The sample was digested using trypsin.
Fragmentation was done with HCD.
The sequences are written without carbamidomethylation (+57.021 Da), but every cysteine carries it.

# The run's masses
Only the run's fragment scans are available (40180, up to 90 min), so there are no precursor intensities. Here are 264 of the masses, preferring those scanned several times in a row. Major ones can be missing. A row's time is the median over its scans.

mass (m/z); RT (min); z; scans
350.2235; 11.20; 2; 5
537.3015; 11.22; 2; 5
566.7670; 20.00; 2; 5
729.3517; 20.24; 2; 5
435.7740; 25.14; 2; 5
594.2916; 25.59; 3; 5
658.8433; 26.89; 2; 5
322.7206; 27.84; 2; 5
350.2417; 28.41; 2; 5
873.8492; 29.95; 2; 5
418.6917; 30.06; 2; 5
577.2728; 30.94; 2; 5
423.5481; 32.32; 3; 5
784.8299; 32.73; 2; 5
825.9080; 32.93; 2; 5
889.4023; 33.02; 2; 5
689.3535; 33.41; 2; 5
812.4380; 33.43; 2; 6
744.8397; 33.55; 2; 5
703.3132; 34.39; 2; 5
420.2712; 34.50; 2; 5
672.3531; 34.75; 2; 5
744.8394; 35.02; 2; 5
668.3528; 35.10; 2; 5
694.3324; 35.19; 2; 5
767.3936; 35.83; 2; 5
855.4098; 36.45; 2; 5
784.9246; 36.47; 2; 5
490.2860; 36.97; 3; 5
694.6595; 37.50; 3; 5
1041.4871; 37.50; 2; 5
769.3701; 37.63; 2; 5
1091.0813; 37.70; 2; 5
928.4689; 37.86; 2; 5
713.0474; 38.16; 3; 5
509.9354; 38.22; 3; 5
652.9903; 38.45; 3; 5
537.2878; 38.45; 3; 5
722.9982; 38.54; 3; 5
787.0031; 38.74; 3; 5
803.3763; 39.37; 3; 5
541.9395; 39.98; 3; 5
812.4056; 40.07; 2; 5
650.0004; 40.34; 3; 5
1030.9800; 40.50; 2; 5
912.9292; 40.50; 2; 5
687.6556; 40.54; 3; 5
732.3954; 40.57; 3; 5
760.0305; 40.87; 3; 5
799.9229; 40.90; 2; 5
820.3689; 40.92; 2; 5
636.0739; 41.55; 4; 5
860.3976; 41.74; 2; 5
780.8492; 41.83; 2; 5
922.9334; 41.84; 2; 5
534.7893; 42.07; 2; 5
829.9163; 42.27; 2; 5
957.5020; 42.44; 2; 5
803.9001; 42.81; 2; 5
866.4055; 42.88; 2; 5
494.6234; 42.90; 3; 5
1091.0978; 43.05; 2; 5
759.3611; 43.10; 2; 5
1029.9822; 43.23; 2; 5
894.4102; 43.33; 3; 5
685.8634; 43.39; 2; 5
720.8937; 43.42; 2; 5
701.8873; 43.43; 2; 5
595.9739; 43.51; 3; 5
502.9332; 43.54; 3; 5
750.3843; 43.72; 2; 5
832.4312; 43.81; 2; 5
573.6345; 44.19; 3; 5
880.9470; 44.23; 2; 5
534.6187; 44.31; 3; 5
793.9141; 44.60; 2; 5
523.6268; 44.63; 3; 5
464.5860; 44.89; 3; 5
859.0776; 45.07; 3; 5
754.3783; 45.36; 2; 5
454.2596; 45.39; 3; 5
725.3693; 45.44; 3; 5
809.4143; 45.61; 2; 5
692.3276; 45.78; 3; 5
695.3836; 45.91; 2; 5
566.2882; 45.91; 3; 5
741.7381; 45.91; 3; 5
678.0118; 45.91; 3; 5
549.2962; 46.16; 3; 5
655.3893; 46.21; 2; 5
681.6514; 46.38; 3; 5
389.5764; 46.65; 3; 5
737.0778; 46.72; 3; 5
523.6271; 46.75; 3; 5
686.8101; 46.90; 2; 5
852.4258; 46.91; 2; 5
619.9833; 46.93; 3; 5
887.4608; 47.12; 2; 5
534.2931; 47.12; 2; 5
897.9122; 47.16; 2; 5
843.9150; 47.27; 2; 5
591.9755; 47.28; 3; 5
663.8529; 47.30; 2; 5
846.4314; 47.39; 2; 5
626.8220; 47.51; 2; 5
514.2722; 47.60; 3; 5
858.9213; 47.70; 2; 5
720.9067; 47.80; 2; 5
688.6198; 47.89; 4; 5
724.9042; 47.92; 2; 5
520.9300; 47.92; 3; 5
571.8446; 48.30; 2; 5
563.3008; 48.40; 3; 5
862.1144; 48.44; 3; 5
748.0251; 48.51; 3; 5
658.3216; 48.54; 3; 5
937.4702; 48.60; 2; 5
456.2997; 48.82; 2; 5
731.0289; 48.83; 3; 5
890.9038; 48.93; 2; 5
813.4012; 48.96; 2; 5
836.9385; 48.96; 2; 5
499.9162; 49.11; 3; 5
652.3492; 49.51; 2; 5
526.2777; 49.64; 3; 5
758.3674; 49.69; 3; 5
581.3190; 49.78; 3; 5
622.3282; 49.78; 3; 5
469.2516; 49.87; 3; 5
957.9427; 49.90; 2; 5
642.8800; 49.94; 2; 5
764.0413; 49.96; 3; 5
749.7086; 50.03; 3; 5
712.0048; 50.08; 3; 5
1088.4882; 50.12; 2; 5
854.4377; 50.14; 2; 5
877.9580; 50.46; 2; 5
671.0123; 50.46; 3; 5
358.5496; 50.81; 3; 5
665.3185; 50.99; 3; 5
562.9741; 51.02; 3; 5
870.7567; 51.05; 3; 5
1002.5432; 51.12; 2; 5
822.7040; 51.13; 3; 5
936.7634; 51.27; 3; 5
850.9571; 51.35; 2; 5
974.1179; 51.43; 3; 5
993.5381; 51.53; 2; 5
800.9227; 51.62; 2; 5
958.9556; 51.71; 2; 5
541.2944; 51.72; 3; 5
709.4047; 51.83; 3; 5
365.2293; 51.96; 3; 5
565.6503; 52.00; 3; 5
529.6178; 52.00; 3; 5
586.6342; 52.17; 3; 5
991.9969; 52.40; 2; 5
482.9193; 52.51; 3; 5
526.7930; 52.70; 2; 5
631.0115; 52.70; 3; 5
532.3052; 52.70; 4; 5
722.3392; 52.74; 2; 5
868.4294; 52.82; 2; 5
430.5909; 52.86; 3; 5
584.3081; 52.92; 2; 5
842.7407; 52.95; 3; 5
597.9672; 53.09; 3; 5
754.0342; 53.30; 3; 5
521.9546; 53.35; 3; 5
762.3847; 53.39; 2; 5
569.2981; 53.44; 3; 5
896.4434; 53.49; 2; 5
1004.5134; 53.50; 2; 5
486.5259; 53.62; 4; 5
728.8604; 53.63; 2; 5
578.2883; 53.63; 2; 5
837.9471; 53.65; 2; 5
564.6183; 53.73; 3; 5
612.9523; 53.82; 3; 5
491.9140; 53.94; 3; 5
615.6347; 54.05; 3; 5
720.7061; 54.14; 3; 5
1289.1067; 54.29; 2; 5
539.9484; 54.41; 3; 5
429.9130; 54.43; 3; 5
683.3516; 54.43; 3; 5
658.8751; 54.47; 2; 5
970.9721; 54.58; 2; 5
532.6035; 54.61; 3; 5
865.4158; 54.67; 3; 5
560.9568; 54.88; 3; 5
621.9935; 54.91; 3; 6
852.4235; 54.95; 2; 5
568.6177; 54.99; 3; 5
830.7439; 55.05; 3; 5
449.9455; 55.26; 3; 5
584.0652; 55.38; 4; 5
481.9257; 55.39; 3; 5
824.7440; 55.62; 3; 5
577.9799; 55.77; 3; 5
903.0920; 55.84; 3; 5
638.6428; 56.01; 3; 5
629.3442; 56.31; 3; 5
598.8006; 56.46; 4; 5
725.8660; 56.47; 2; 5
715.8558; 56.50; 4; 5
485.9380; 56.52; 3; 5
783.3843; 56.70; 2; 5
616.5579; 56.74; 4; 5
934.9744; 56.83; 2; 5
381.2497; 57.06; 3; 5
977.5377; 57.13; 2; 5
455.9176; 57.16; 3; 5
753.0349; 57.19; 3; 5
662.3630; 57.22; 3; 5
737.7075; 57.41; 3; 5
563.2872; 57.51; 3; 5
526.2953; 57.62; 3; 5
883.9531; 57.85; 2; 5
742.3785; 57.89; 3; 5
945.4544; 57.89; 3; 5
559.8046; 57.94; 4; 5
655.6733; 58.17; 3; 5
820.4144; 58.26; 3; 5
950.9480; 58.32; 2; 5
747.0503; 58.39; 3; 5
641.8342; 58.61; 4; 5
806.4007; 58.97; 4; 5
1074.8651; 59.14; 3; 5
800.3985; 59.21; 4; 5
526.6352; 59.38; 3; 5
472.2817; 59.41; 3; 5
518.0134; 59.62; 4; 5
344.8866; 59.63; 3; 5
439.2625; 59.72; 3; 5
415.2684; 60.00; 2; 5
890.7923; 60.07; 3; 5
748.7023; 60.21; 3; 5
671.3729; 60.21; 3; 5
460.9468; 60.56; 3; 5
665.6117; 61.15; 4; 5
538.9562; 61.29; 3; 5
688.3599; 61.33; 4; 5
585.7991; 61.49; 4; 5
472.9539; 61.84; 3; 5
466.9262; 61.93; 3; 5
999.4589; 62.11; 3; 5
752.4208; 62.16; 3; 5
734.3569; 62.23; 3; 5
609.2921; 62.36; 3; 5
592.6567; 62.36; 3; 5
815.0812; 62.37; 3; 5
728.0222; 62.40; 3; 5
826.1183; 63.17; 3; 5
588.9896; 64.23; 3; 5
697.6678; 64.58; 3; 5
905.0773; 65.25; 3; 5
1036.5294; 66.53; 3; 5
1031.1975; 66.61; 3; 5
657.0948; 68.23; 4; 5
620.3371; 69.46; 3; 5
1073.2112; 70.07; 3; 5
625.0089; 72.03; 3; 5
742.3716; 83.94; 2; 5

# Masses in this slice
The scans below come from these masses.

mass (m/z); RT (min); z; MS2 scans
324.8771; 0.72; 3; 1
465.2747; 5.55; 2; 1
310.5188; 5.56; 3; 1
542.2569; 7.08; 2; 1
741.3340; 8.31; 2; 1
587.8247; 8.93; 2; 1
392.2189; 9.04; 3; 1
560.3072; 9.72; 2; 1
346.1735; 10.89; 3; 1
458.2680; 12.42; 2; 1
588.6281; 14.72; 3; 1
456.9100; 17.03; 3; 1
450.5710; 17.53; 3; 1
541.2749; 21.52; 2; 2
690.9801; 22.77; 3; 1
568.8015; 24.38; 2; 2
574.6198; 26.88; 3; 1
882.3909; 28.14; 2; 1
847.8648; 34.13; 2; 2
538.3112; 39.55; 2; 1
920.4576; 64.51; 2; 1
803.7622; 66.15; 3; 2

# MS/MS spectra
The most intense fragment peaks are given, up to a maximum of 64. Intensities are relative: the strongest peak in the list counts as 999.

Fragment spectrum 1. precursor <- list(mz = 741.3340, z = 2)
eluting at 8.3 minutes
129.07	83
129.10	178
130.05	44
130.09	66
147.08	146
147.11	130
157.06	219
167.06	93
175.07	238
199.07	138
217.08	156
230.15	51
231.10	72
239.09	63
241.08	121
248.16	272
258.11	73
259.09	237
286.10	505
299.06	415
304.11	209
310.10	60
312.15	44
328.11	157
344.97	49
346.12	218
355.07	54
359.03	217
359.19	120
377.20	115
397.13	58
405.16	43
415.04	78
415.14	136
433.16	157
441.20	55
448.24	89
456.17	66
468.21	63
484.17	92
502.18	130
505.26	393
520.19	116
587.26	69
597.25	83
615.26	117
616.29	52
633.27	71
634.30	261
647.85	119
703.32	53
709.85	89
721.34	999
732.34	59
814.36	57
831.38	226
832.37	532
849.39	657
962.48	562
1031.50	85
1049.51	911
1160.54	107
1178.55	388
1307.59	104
Fragment annotation: 147.11 (y1 +K) | 248.16 (y2 +T) | 377.20 (y3 +E) | 448.24 (y4 +A) | 505.26 (y5 +G) | 634.30 (y6 +E) | 721.34 (y7 +S) | 849.39 (y8 +Q) | 962.48 (y9 +L) | 1049.51 (y10 +S) | 1178.55 (y11 +E) | 1307.59 (y12 +E) | 175.07 (b2 +SS) | 304.11 (b3 +E) | 433.16 (b4 +E) | 520.19 (b5 +S) | 633.27 (b6 +L) | 129.10 (y1-H2O) | 130.09 (y1-NH3) | 230.15 (y2-H2O) | 359.19 (y3-H2O) | 616.29 (y6-H2O) | 703.32 (y7-H2O) | 831.38 (y8-H2O) | 832.37 (y8-NH3) | 1031.50 (y10-H2O) | 1160.54 (y11-H2O) | 157.06 (b2-H2O) | 286.10 (b3-H2O) | 415.14 (b4-H2O) | 502.18 (b5-H2O) | 615.26 (b6-H2O) | 147.08 (a2) | 405.16 (a4) | 129.07 (int GA) | 199.07 (int SE-H2O) | 217.08 (int SE) | 231.10 (int ET) | 241.08 (int EE-H2O) | 258.11 (int EGA) | 259.09 (int EE) | 328.11 (int SEE-H2O) | 346.12 (int SEE)
Candidate sequences:
1) SSEESLQSEGAETK | very strong

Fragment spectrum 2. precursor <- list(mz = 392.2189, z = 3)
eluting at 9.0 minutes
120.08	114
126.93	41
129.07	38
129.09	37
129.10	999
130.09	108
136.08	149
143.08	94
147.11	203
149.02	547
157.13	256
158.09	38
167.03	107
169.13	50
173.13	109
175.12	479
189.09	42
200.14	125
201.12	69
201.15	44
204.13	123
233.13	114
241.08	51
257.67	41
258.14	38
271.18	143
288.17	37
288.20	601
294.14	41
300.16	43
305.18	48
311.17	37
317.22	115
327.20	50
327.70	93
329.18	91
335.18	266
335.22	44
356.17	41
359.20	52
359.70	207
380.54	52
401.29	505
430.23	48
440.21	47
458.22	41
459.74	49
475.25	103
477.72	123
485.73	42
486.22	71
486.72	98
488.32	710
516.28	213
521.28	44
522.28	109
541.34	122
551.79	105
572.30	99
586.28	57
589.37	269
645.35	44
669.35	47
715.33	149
Fragment annotation: 175.12 (y1 +R) | 288.20 (y2 +L) | 401.29 (y3 +L) | 201.15 (y3²⁺) | 488.32 (y4 +S) | 589.37 (y5 +T) | 200.14 (b2 +AK) | 329.18 (b3 +E) | 458.22 (b4 +E) | 586.28 (b5 +Q) | 158.09 (y1-NH3) | 271.18 (y2-NH3) | 311.17 (b3-H2O) | 440.21 (b4-H2O) | 430.23 (a4)
Candidate sequences:
1) AKEEQTSLLR | very strong

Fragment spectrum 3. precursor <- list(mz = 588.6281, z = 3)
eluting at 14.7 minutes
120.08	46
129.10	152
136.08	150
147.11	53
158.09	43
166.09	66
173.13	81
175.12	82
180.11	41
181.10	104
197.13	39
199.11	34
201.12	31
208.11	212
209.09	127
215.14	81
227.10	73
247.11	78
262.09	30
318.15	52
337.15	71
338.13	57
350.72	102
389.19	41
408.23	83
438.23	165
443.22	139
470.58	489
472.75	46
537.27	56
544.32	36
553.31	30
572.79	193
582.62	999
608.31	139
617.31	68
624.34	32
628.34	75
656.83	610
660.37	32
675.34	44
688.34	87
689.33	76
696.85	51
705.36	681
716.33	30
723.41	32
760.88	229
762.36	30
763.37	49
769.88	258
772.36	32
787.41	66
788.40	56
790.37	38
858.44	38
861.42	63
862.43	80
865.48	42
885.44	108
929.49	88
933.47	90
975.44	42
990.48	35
Fragment annotation: 175.12 (y1 +R) | 544.32 (y5) | 350.72 (y6²⁺ +R) | 408.23 (y7²⁺ +D) | 472.75 (y8²⁺ +E) | 537.27 (y9²⁺ +E) | 572.79 (y10²⁺ +A) | 608.31 (y11²⁺ +A) | 656.83 (y12²⁺ +P) | 705.36 (y13²⁺ +P) | 470.58 (y13³⁺) | 769.88 (y14²⁺ +E) | 158.09 (y1-NH3) | 696.85 (y13-NH3²⁺) | 760.88 (y14-H2O²⁺) | 208.11 (b2-H2O) | 209.09 (b2-NH3) | 337.15 (b3-H2O) | 338.13 (b3-NH3) | 582.62 (prec-H2O³⁺) | 199.11 (int PE-CO) | 227.10 (int PE)
Candidate sequences:
1) QPEPPAAEEDRGLQAR | very strong

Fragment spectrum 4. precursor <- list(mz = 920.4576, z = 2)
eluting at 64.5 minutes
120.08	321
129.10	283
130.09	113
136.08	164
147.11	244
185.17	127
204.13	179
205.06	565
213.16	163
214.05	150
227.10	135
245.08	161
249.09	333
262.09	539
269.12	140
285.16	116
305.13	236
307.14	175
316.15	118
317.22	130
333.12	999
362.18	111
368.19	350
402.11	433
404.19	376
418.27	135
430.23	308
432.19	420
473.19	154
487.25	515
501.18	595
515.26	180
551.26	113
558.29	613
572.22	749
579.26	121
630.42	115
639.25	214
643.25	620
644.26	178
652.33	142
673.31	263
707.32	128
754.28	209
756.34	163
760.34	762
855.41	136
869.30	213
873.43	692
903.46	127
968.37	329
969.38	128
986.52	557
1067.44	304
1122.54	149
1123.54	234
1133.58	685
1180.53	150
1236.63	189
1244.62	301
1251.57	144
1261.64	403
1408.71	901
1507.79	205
Fragment annotation: 147.11 (y1 +K) | 204.13 (y2 +G) | 430.23 (y4 +PE) | 487.25 (y5 +G) | 558.29 (y6 +A) | 673.31 (y7 +D) | 760.34 (y8 +S) | 873.43 (y9 +I) | 986.52 (y10 +I) | 1133.58 (y11 +F) | 1261.64 (y12 +Q) | 1408.71 (y13 +F) | 1507.79 (y14 +V) | 205.06 (b2 +M[+15.9949]G) | 262.09 (b3 +G) | 333.12 (b4 +A) | 432.19 (b5 +V) | 579.26 (b6 +F) | 707.32 (b7 +Q) | 129.10 (y1-H2O) | 130.09 (y1-NH3) | 316.15 (y3-NH3) | 1244.62 (y12-NH3) | 269.12 (b4-CH4SO) | 368.19 (b5-CH4SO) | 515.26 (b6-CH4SO) | 305.13 (a4) | 404.19 (a5) | 551.26 (a6) | 227.10 (int PE) | 285.16 (int GGAV) | 120.08 (immonium F)
Candidate sequences:
1) M[+15.9949]GGAVFQFIISDAGPEGK | strong

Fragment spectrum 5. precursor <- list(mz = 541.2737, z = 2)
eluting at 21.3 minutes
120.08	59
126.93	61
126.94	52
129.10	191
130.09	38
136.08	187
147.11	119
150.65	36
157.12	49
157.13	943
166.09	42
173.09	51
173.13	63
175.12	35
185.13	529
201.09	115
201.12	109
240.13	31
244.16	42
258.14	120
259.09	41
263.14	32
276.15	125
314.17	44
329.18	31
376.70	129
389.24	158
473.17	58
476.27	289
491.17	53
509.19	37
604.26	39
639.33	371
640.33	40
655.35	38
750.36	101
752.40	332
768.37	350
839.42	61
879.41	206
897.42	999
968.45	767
Fragment annotation: 147.11 (y1 +K) | 276.15 (y2 +E) | 389.24 (y3 +L) | 476.27 (y4 +S) | 639.33 (y5 +Y) | 768.37 (y6 +E) | 897.42 (y7 +E) | 968.45 (y8 +A) | 185.13 (b2 +LA) | 314.17 (b3 +E) | 129.10 (y1-H2O) | 130.09 (y1-NH3) | 258.14 (y2-H2O) | 750.36 (y6-H2O) | 879.41 (y7-H2O) | 157.13 (a2) | 173.09 (int AE-CO) | 173.13 (int SL-CO) | 201.09 (int AE) | 201.12 (int SL) | 259.09 (int EE) | 136.08 (immonium Y)
Candidate sequences:
1) LAEEYSLEK | very strong

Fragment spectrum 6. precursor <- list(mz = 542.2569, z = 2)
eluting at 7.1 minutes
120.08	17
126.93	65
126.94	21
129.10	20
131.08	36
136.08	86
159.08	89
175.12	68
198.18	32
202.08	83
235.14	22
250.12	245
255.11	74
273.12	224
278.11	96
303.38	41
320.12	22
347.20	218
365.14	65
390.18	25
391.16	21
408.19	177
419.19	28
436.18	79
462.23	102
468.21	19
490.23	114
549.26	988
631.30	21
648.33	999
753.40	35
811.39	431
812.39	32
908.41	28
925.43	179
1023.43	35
Fragment annotation: 175.12 (y1 +R) | 347.20 (y3 +TA) | 462.23 (y4 +D) | 549.26 (y5 +S) | 648.33 (y6 +V) | 811.39 (y7 +Y) | 925.43 (y8 +N) | 159.08 (b2 +AS) | 273.12 (b3 +N) | 436.18 (b4 +Y) | 908.41 (y8-NH3) | 255.11 (b3-H2O) | 131.08 (a2) | 408.19 (a4) | 202.08 (int SN) | 250.12 (int NY-CO) | 278.11 (int NY) | 365.14 (int SNY) | 136.08 (immonium Y)
Candidate sequences:
1) ASNYVSDTAR | very strong

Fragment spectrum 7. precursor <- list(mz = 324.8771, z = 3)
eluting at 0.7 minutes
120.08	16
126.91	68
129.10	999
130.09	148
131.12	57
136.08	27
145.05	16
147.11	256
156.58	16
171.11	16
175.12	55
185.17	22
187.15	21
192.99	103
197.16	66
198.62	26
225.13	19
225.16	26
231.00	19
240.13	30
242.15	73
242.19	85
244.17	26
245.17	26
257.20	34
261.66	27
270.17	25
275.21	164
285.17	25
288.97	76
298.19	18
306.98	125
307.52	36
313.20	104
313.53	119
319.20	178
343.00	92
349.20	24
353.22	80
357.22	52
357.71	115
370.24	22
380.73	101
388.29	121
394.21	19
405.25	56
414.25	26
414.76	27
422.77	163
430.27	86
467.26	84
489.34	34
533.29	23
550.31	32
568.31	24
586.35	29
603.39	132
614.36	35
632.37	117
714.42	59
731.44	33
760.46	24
Fragment annotation: 147.11 (y1 +K) | 275.21 (y2 +K) | 388.29 (y3 +L) | 489.34 (y4 +T) | 245.17 (y4²⁺) | 603.39 (y5 +N) | 731.44 (y6 +Q) | 422.77 (y7²⁺ +L) | 242.19 (b2 +KL) | 370.24 (b3 +Q) | 129.10 (y1-H2O) | 130.09 (y1-NH3) | 257.20 (y2-H2O) | 586.35 (y5-NH3) | 714.42 (y6-NH3) | 357.22 (y6-H2O²⁺) | 357.71 (y6-NH3²⁺) | 414.25 (y7-NH3²⁺) | 225.16 (b2-NH3) | 353.22 (b3-NH3) | 467.26 (b4-NH3) | 568.31 (b5-NH3) | 405.25 (b7-NH3²⁺) | 319.20 (prec-NH3³⁺) | 242.15 (int LQ) | 414.76 (y7-NH3²⁺+i)
Candidate sequences:
1) KLQNTLKK | very strong

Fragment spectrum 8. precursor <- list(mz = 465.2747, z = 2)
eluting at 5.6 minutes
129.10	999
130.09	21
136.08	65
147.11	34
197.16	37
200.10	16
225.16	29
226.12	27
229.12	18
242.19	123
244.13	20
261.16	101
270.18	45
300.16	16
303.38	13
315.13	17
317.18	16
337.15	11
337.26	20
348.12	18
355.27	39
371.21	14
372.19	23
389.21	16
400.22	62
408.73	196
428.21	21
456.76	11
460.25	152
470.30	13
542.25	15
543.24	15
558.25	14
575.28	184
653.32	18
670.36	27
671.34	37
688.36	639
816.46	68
Fragment annotation: 147.11 (y1 +K) | 261.16 (y2 +N) | 389.21 (y3 +Q) | 460.25 (y4 +A) | 575.28 (y5 +D) | 688.36 (y6 +L) | 816.46 (y7 +K) | 408.73 (y7²⁺) | 242.19 (b2 +LK) | 355.27 (b3 +L) | 470.30 (b4 +D) | 129.10 (y1-H2O) | 130.09 (y1-NH3) | 244.13 (y2-NH3) | 371.21 (y3-H2O) | 372.19 (y3-NH3) | 558.25 (y5-NH3) | 670.36 (y6-H2O) | 671.34 (y6-NH3) | 400.22 (y7-NH3²⁺) | 225.16 (b2-NH3) | 337.26 (b3-H2O) | 456.76 (prec-NH3²⁺) | 200.10 (int AQ) | 229.12 (int LD) | 300.16 (int LDA) | 315.13 (int DAQ)
Candidate sequences:
1) LKLDAQNK | very strong

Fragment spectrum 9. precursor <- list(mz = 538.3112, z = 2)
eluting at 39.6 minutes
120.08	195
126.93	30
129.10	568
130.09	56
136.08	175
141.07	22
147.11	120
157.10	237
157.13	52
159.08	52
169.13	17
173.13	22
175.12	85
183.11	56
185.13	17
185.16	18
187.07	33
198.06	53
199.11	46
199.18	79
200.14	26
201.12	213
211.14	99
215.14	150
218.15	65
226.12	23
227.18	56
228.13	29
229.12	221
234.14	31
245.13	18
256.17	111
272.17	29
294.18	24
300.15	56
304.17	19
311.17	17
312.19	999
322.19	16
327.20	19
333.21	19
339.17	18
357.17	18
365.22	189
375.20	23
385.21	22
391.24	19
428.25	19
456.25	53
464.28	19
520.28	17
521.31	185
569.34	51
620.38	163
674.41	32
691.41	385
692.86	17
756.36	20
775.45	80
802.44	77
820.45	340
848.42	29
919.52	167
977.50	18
Fragment annotation: 147.11 (y1 +K) | 218.15 (y2 +A) | 365.22 (y3 +F) | 464.28 (y4 +V) | 521.31 (y5 +G) | 620.38 (y6 +V) | 691.41 (y7 +A) | 820.45 (y8 +E) | 919.52 (y9 +V) | 157.10 (b2 +GV) | 256.17 (b3 +V) | 385.21 (b4 +E) | 456.25 (b5 +A) | 130.09 (y1-NH3) | 200.14 (y2-H2O) | 201.12 (y2-NH3) | 802.44 (y8-H2O) | 129.10 (a2) | 428.25 (a5) | 228.13 (int AVG) | 229.12 (int VE) | 300.15 (int VEA) | 304.17 (int GVF) | 327.20 (int AVGV) | 375.20 (int GVFA) | 120.08 (immonium F)
Candidate sequences:
1) GVVEAVGVFAK | very strong

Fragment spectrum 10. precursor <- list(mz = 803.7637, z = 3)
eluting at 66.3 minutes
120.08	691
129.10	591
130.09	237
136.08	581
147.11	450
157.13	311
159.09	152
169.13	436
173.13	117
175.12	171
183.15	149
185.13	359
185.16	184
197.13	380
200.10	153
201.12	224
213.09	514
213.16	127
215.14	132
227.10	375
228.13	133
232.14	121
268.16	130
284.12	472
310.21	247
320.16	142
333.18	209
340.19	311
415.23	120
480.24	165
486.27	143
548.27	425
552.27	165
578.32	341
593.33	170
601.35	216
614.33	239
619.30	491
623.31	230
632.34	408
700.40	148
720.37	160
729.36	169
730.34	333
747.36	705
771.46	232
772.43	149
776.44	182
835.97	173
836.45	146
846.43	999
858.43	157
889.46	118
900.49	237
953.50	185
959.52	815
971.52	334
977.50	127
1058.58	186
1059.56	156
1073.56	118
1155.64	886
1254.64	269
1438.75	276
Fragment annotation: 147.11 (y1 +K) | 333.18 (y3 +GE) | 548.27 (y5 +SQ) | 619.30 (y6 +A) | 747.36 (y7 +Q) | 846.43 (y8 +V) | 959.52 (y9 +L) | 1058.58 (y10 +V) | 1155.64 (y11 +P) | 578.32 (y11²⁺) | 1438.75 (y14 +PDA) | 889.46 (y17²⁺ +PEL) | 185.13 (b2 +AI) | 632.34 (b6) | 858.43 (b8 +PE) | 971.52 (b9 +L) | 1254.64 (b12 +PDA) | 129.10 (y1-H2O) | 130.09 (y1-NH3) | 729.36 (y7-H2O) | 730.34 (y7-NH3) | 614.33 (b6-H2O) | 953.50 (b9-H2O) | 157.13 (a2) | 169.13 (int PV-CO) | 185.16 (int VL-CO) | 197.13 (int PV) | 200.10 (int AQ) | 213.09 (int PD) | 213.16 (int VL) | 227.10 (int PE) | 228.13 (int VQ) | 268.16 (int APV) | 284.12 (int PDA) | 310.21 (int PVL) | 340.19 (int PEL) | 480.24 (int PDAPV) | 552.27 (int PELPD) | 593.33 (int PDAPVL) | 120.08 (immonium F)
Candidate sequences:
1) AIAQTFPELPDAPVLVQASQGEK | very strong

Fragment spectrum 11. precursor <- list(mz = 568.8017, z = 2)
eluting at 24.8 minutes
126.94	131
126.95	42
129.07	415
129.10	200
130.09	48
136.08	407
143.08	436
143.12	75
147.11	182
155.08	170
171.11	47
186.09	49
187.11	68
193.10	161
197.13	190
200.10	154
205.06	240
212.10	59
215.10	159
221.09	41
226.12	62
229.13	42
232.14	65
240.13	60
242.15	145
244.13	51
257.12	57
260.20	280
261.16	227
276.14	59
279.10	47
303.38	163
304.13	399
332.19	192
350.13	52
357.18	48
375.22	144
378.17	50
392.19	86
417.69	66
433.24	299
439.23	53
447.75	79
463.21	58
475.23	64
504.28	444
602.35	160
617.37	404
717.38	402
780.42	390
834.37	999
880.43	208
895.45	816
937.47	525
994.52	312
Fragment annotation: 147.11 (y1 +K) | 261.16 (y2 +N) | 332.19 (y3 +A) | 433.24 (y4 +T) | 504.28 (y5 +A) | 617.37 (y6 +L) | 780.42 (y7 +Y) | 895.45 (y8 +D) | 994.52 (y9 +V) | 143.08 (b2 +AA) | 242.15 (b3 +V) | 357.18 (b4 +D) | 129.10 (y1-H2O) | 130.09 (y1-NH3) | 244.13 (y2-NH3) | 143.12 (int AV-CO) | 171.11 (int AV) | 186.09 (int AN) | 187.11 (int VD-CO) | 215.10 (int VD) | 279.10 (int DY) | 378.17 (int VDY) | 136.08 (immonium Y)
Candidate sequences:
1) AAVDYLATANK | very strong

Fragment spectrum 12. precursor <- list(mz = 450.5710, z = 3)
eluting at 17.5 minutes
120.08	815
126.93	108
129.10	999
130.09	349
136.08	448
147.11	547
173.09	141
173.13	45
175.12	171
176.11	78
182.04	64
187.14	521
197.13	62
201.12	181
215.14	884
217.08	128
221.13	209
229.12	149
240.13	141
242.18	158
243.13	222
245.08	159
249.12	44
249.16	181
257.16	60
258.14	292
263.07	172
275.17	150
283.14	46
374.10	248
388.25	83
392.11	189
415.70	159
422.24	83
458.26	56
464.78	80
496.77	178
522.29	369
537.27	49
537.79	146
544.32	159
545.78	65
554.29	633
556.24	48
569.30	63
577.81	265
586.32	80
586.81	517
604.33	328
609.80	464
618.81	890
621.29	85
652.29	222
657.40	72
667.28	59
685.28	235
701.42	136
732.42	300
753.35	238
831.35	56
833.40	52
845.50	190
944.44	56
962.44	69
Fragment annotation: 147.11 (y1 +K) | 275.17 (y2 +Q) | 388.25 (y3 +L) | 604.33 (y5 +SE) | 732.42 (y6 +K) | 845.50 (y7 +I) | 496.77 (y8²⁺ +M[+15.9949]) | 554.29 (y9²⁺ +D) | 618.81 (y10²⁺ +E) | 243.13 (b2 +LE) | 833.40 (b7) | 962.44 (b8 +E) | 129.10 (y1-H2O) | 130.09 (y1-NH3) | 257.16 (y2-H2O) | 258.14 (y2-NH3) | 586.32 (y5-H2O) | 464.78 (y8-CH4SO²⁺) | 522.29 (y9-CH4SO²⁺) | 545.78 (y9-NH3²⁺) | 586.81 (y10-CH4SO²⁺) | 609.80 (y10-H2O²⁺) | 944.44 (b8-H2O) | 215.14 (a2) | 217.08 (int SE) | 242.18 (int IK) | 245.08 (int ED) | 263.07 (int DM[+15.9949]) | 374.10 (int EDM[+15.9949]-H2O) | 392.11 (int EDM[+15.9949]) | 458.26 (int IKSE)
Candidate sequences:
1) LEDM[+15.9949]IKSELQK | very strong

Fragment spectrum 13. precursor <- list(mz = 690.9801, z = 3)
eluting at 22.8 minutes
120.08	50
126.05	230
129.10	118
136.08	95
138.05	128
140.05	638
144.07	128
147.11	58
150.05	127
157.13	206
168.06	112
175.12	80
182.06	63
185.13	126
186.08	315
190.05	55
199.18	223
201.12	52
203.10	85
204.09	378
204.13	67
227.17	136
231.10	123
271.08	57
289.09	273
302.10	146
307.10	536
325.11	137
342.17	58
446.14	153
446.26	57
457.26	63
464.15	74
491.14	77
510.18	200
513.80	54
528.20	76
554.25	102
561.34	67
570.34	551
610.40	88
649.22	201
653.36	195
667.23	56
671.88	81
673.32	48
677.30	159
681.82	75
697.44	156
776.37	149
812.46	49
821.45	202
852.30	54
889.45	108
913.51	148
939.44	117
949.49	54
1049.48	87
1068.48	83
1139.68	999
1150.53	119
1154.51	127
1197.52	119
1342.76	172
Fragment annotation: no assignments
Candidate sequences: no peptide assigned

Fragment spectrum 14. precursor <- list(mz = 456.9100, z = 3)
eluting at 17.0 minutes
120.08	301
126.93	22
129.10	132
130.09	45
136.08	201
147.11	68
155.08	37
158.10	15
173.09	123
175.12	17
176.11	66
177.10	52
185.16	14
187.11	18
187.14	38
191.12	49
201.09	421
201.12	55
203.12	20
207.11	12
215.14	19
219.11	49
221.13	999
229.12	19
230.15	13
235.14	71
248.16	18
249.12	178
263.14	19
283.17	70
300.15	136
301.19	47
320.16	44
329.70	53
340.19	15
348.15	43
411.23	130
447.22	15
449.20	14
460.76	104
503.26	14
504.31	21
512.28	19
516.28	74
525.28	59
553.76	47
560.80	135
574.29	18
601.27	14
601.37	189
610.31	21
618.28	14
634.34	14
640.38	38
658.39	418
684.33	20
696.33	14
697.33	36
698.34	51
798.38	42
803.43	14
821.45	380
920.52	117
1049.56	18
Fragment annotation: 147.11 (y1 +K) | 248.16 (y2 +T) | 504.31 (y5 +GKA) | 601.37 (y6 +P) | 301.19 (y6²⁺) | 658.39 (y7 +G) | 329.70 (y7²⁺) | 821.45 (y8 +Y) | 411.23 (y8²⁺) | 920.52 (y9 +V) | 460.76 (y9²⁺) | 1049.56 (y10 +E) | 525.28 (y10²⁺) | 560.80 (y11²⁺ +A) | 634.34 (y12²⁺ +F) | 249.12 (b2 +TF) | 320.16 (b3 +A) | 449.20 (b4 +E) | 129.10 (y1-H2O) | 130.09 (y1-NH3) | 230.15 (y2-H2O) | 640.38 (y7-H2O) | 803.43 (y8-H2O) | 516.28 (y10-H2O²⁺) | 221.13 (a2) | 155.08 (int GP) | 173.09 (int AT) | 191.12 (int FA-CO) | 201.09 (int AE) | 201.12 (int EV-CO) | 219.11 (int FA) | 229.12 (int EV) | 235.14 (int VY-CO) | 263.14 (int VY) | 283.17 (int PGK) | 300.15 (int AEV) | 348.15 (int FAE) | 447.22 (int FAEV) | 120.08 (immonium F) | 136.08 (immonium Y)
Candidate sequences:
1) TFAEVYGPGKATK | very strong

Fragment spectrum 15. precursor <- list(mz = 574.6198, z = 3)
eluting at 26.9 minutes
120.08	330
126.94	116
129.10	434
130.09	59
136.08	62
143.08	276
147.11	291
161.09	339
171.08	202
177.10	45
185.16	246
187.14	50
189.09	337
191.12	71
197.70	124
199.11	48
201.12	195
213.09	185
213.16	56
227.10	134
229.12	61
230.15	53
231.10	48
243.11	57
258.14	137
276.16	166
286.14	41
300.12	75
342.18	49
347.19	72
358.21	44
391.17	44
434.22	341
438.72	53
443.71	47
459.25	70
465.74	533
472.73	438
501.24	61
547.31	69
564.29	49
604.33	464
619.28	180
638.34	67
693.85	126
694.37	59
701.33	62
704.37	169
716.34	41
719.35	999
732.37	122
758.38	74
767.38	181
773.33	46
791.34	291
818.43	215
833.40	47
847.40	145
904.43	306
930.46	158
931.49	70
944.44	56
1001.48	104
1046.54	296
Fragment annotation: 147.11 (y1 +K) | 276.16 (y2 +E) | 347.19 (y3 +A) | 434.22 (y4 +S) | 547.31 (y5 +L) | 604.33 (y6 +G) | 719.35 (y7 +D) | 818.43 (y8 +V) | 1046.54 (y10 +DL) | 638.34 (y12²⁺ +TK) | 767.38 (y14²⁺ +EE) | 189.09 (b2 +ST) | 791.34 (b7) | 904.43 (b8 +L) | 129.10 (y1-H2O) | 130.09 (y1-NH3) | 258.14 (y2-H2O) | 693.85 (y13-H2O²⁺) | 758.38 (y14-H2O²⁺) | 171.08 (b2-H2O) | 300.12 (b3-H2O) | 773.33 (b7-H2O) | 443.71 (b8-H2O²⁺) | 161.09 (a2) | 185.16 (int LV-CO) | 201.12 (int LS) | 213.09 (int TE-H2O) | 213.16 (int LV) | 229.12 (int DL) | 230.15 (int TK) | 231.10 (int TE) | 286.14 (int DGL)
Candidate sequences:
1) STEETKDLVDGLSAEK | very strong

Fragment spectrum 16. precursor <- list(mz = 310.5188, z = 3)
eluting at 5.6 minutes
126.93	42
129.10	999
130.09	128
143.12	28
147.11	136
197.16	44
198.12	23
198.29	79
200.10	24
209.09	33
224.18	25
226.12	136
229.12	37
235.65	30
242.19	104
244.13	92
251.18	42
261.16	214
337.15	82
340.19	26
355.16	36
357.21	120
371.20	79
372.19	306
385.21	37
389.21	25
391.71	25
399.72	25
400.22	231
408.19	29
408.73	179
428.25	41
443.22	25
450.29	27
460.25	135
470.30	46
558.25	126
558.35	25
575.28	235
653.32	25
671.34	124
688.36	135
Same neutral mass as scan 8, in a different charge state and at about the same time. The peaks in common include that scan's b4, y1, y2, y3, y4, y5, y6 and y7²⁺.
Fragment annotation: 147.11 (y1 +K) | 261.16 (y2 +N) | 389.21 (y3 +Q) | 460.25 (y4 +A) | 575.28 (y5 +D) | 688.36 (y6 +L) | 408.73 (y7²⁺ +K) | 242.19 (b2 +LK) | 470.30 (b4 +LD) | 235.65 (b4²⁺) | 129.10 (y1-H2O) | 130.09 (y1-NH3) | 244.13 (y2-NH3) | 371.20 (y3-H2O) | 372.19 (y3-NH3) | 443.22 (y4-NH3) | 558.25 (y5-NH3) | 671.34 (y6-NH3) | 400.22 (y7-NH3²⁺) | 224.18 (b2-H2O) | 200.10 (int AQ) | 229.12 (int LD) | 357.21 (int KLD) | 428.25 (int KLDA)
Candidate sequences:
1) LKLDAQNK | very strong

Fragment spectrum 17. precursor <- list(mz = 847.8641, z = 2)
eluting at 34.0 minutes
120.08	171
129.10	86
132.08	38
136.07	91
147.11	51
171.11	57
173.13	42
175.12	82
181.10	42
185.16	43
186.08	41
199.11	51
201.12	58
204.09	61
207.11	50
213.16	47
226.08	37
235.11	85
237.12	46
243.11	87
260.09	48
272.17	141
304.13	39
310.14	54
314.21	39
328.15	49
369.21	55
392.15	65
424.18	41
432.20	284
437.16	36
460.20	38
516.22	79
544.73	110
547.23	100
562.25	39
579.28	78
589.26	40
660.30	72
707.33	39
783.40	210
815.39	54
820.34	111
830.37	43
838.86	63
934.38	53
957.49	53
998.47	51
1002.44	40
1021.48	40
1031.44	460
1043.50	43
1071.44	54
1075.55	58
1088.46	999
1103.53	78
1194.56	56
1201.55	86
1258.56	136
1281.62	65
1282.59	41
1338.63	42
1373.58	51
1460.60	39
Fragment annotation: 175.12 (y1 +R) | 272.17 (y2 +P) | 432.20 (y3 +C) | 547.23 (y4 +D) | 660.30 (y5 +L) | 820.34 (y6 +C) | 934.38 (y7 +N) | 1031.44 (y8 +P) | 516.22 (y8²⁺) | 1088.46 (y9 +G) | 544.73 (y9²⁺) | 1201.55 (y10 +L) | 1258.56 (y11 +G) | 1373.58 (y12 +D) | 1460.60 (y13 +S) | 235.11 (b2 +FS) | 437.16 (b4 +SD) | 1071.44 (y9-NH3) | 304.13 (b3-H2O) | 589.26 (b6-H2O) | 207.11 (a2) | 838.86 (prec-H2O²⁺) | 171.11 (int GL) | 260.09 (int SDG) | 120.08 (immonium F)
Candidate sequences:
1) FSSDGLGPNCLDCPR | very strong

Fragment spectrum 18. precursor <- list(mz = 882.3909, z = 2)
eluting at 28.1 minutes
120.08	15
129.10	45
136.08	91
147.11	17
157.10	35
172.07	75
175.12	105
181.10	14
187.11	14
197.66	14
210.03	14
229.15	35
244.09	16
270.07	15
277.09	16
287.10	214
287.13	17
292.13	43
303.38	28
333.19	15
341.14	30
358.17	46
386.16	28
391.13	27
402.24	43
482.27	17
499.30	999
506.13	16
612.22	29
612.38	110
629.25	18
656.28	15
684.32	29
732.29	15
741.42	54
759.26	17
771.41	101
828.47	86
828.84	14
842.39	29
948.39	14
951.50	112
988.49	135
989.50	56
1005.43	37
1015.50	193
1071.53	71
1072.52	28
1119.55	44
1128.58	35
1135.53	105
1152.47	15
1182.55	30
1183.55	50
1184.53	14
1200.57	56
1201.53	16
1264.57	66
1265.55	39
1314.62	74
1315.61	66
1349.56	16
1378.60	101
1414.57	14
Fragment annotation: 175.12 (y1 +R) | 402.24 (y4 +GGL) | 499.30 (y5 +P) | 612.38 (y6 +I) | 741.42 (y7 +E) | 828.47 (y8 +S) | 988.49 (y9 +C) | 1135.53 (y10 +M[+15.9949]) | 1264.57 (y11 +E) | 1378.60 (y12 +N) | 172.07 (b2 +GN) | 287.10 (b3 +D) | 386.16 (b4 +V) | 629.25 (b6 +NE) | 482.27 (y5-NH3) | 1071.53 (y10-CH4SO) | 1200.57 (y11-CH4SO) | 270.07 (b3-NH3) | 612.22 (b6-NH3) | 759.26 (b7-NH3) | 358.17 (a4) | 244.09 (int NE) | 277.09 (int EM[+15.9949]) | 391.13 (int NEM[+15.9949])
Candidate sequences:
1) GNDVNEM[+15.9949]CSEIPGGLR | very strong

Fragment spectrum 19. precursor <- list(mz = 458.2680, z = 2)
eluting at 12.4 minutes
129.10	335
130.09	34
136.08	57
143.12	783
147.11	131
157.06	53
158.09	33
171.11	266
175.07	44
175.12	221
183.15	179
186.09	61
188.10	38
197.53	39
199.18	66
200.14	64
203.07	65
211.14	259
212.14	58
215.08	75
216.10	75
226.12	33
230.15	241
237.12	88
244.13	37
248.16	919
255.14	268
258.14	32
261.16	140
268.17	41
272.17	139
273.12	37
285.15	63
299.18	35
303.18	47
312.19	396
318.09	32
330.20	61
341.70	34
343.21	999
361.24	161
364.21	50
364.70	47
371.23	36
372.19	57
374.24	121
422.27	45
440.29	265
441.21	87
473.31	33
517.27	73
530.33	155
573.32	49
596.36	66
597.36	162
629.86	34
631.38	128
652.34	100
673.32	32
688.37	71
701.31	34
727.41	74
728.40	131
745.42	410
Fragment annotation: 147.11 (y1 +K) | 261.16 (y2 +N) | 374.24 (y3 +L) | 473.31 (y4 +V) | 530.33 (y5 +G) | 631.38 (y6 +T) | 745.42 (y7 +N) | 171.11 (b2 +AV) | 285.15 (b3 +N) | 129.10 (y1-H2O) | 130.09 (y1-NH3) | 244.13 (y2-NH3) | 727.41 (y7-H2O) | 728.40 (y7-NH3) | 364.21 (y7-H2O²⁺) | 364.70 (y7-NH3²⁺) | 143.12 (a2) | 258.14 (int TGV) | 273.12 (int NTG) | 371.23 (int TGVL) | 372.19 (int VNTG)
Candidate sequences:
1) AVNTGVLNK | very strong

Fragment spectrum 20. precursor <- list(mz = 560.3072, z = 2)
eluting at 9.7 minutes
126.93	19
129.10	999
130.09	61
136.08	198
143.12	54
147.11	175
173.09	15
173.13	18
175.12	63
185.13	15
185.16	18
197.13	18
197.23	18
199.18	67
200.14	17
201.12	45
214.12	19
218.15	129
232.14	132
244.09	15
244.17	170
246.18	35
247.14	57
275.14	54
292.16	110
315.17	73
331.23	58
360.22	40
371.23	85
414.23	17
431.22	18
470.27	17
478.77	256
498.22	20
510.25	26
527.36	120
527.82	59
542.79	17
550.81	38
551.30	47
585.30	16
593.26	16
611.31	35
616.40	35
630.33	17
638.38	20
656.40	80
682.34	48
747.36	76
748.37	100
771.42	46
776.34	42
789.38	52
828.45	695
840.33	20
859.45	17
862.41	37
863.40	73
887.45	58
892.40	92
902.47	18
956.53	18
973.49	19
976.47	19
Fragment annotation: 147.11 (y1 +K) | 218.15 (y2 +A) | 331.23 (y3 +L) | 527.36 (y5 +PV) | 656.40 (y6 +E) | 771.42 (y7 +D) | 828.45 (y8 +G) | 956.53 (y9 +K) | 478.77 (y9²⁺) | 292.16 (b2 +YK) | 593.26 (b5 +GDE) | 789.38 (b7 +PV) | 902.47 (b8 +L) | 973.49 (b9 +A) | 129.10 (y1-H2O) | 130.09 (y1-NH3) | 200.14 (y2-H2O) | 201.12 (y2-NH3) | 638.38 (y6-H2O) | 470.27 (y9-NH3²⁺) | 275.14 (b2-NH3) | 551.30 (prec-H2O²⁺) | 185.13 (int LA) | 197.13 (int PV) | 136.08 (immonium Y)
Candidate sequences:
1) YKGDEPVLAK | very strong

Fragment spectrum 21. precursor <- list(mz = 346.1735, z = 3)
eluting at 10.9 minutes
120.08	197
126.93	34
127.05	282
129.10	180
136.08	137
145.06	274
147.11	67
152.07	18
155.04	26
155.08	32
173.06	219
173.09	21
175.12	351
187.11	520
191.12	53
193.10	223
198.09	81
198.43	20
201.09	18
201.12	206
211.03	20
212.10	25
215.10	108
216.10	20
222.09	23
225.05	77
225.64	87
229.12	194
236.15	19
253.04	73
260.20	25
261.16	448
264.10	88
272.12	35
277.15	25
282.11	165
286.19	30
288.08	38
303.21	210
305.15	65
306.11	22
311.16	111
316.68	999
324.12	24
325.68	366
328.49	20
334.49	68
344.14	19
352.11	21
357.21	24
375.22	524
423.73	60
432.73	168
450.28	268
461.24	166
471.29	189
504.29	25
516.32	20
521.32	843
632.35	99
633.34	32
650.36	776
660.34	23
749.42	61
Fragment annotation: 175.12 (y1 +R) | 303.21 (y2 +K) | 450.28 (y3 +F) | 225.64 (y3²⁺) | 521.32 (y4 +A) | 261.16 (y4²⁺) | 650.36 (y5 +E) | 325.68 (y5²⁺) | 749.42 (y6 +V) | 375.22 (y6²⁺) | 432.73 (y7²⁺ +D) | 461.24 (y8²⁺ +G) | 173.06 (b2 +DG) | 288.08 (b3 +D) | 286.19 (y2-NH3) | 504.29 (y4-NH3) | 632.35 (y5-H2O) | 316.68 (y5-H2O²⁺) | 423.73 (y7-H2O²⁺) | 155.04 (b2-H2O) | 145.06 (a2) | 173.09 (int EA-CO) | 187.11 (int DV-CO) | 201.09 (int EA) | 201.12 (int VE-CO) | 215.10 (int DV) | 229.12 (int VE) | 272.12 (int GDV) | 344.14 (int DVE) | 120.08 (immonium F)
Candidate sequences:
1) DGDVEAFKR | very strong

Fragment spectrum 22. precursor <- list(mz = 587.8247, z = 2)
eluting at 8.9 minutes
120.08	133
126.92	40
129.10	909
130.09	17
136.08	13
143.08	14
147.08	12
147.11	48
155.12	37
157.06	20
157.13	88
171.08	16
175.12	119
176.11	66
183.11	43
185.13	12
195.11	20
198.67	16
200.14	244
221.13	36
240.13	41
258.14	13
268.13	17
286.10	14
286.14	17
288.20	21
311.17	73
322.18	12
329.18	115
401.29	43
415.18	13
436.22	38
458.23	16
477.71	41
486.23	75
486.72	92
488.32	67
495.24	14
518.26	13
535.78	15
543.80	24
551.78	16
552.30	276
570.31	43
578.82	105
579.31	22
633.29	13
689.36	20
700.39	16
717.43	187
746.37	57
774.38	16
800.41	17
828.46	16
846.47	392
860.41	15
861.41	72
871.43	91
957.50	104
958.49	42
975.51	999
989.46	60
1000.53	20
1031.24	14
The same neutral mass as scan 2, at another charge and at about the same time. The peaks in common include scan 2's b2, b3, b4, y1, y2, y3 and y4.
Fragment annotation: 175.12 (y1 +R) | 288.20 (y2 +L) | 401.29 (y3 +L) | 488.32 (y4 +S) | 717.43 (y6 +QT) | 846.47 (y7 +E) | 975.51 (y8 +E) | 552.30 (y9²⁺ +K) | 200.14 (b2 +AK) | 329.18 (b3 +E) | 458.23 (b4 +E) | 1000.53 (b9) | 700.39 (y6-NH3) | 828.46 (y7-H2O) | 957.50 (y8-H2O) | 958.49 (y8-NH3) | 543.80 (y9-NH3²⁺) | 183.11 (b2-NH3) | 311.17 (b3-H2O) | 578.82 (prec-H2O²⁺) | 579.31 (prec-NH3²⁺) | 240.13 (int KE-H2O) | 258.14 (int KE)
Candidate sequences:
1) AKEEQTSLLR | very strong

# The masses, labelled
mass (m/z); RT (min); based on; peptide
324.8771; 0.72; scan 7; KLQNTLKK
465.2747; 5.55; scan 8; LKLDAQNK
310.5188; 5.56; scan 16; LKLDAQNK
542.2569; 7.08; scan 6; ASNYVSDTAR
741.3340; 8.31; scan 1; SSEESLQSEGAETK
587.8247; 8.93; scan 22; AKEEQTSLLR
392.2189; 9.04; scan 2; AKEEQTSLLR
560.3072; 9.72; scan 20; YKGDEPVLAK
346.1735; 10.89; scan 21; DGDVEAFKR
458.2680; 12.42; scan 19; AVNTGVLNK
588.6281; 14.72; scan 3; QPEPPAAEEDRGLQAR
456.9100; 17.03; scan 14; TFAEVYGPGKATK
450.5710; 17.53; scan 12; LEDM[+15.9949]IKSELQK
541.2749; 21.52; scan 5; LAEEYSLEK
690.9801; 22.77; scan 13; unlabelled
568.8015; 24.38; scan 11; AAVDYLATANK
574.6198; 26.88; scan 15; STEETKDLVDGLSAEK
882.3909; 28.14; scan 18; GNDVNEM[+15.9949]CSEIPGGLR
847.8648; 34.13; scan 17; FSSDGLGPNCLDCPR
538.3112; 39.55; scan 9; GVVEAVGVFAK
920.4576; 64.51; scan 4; M[+15.9949]GGAVFQFIISDAGPEGK
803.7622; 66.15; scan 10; AIAQTFPELPDAPVLVQASQGEK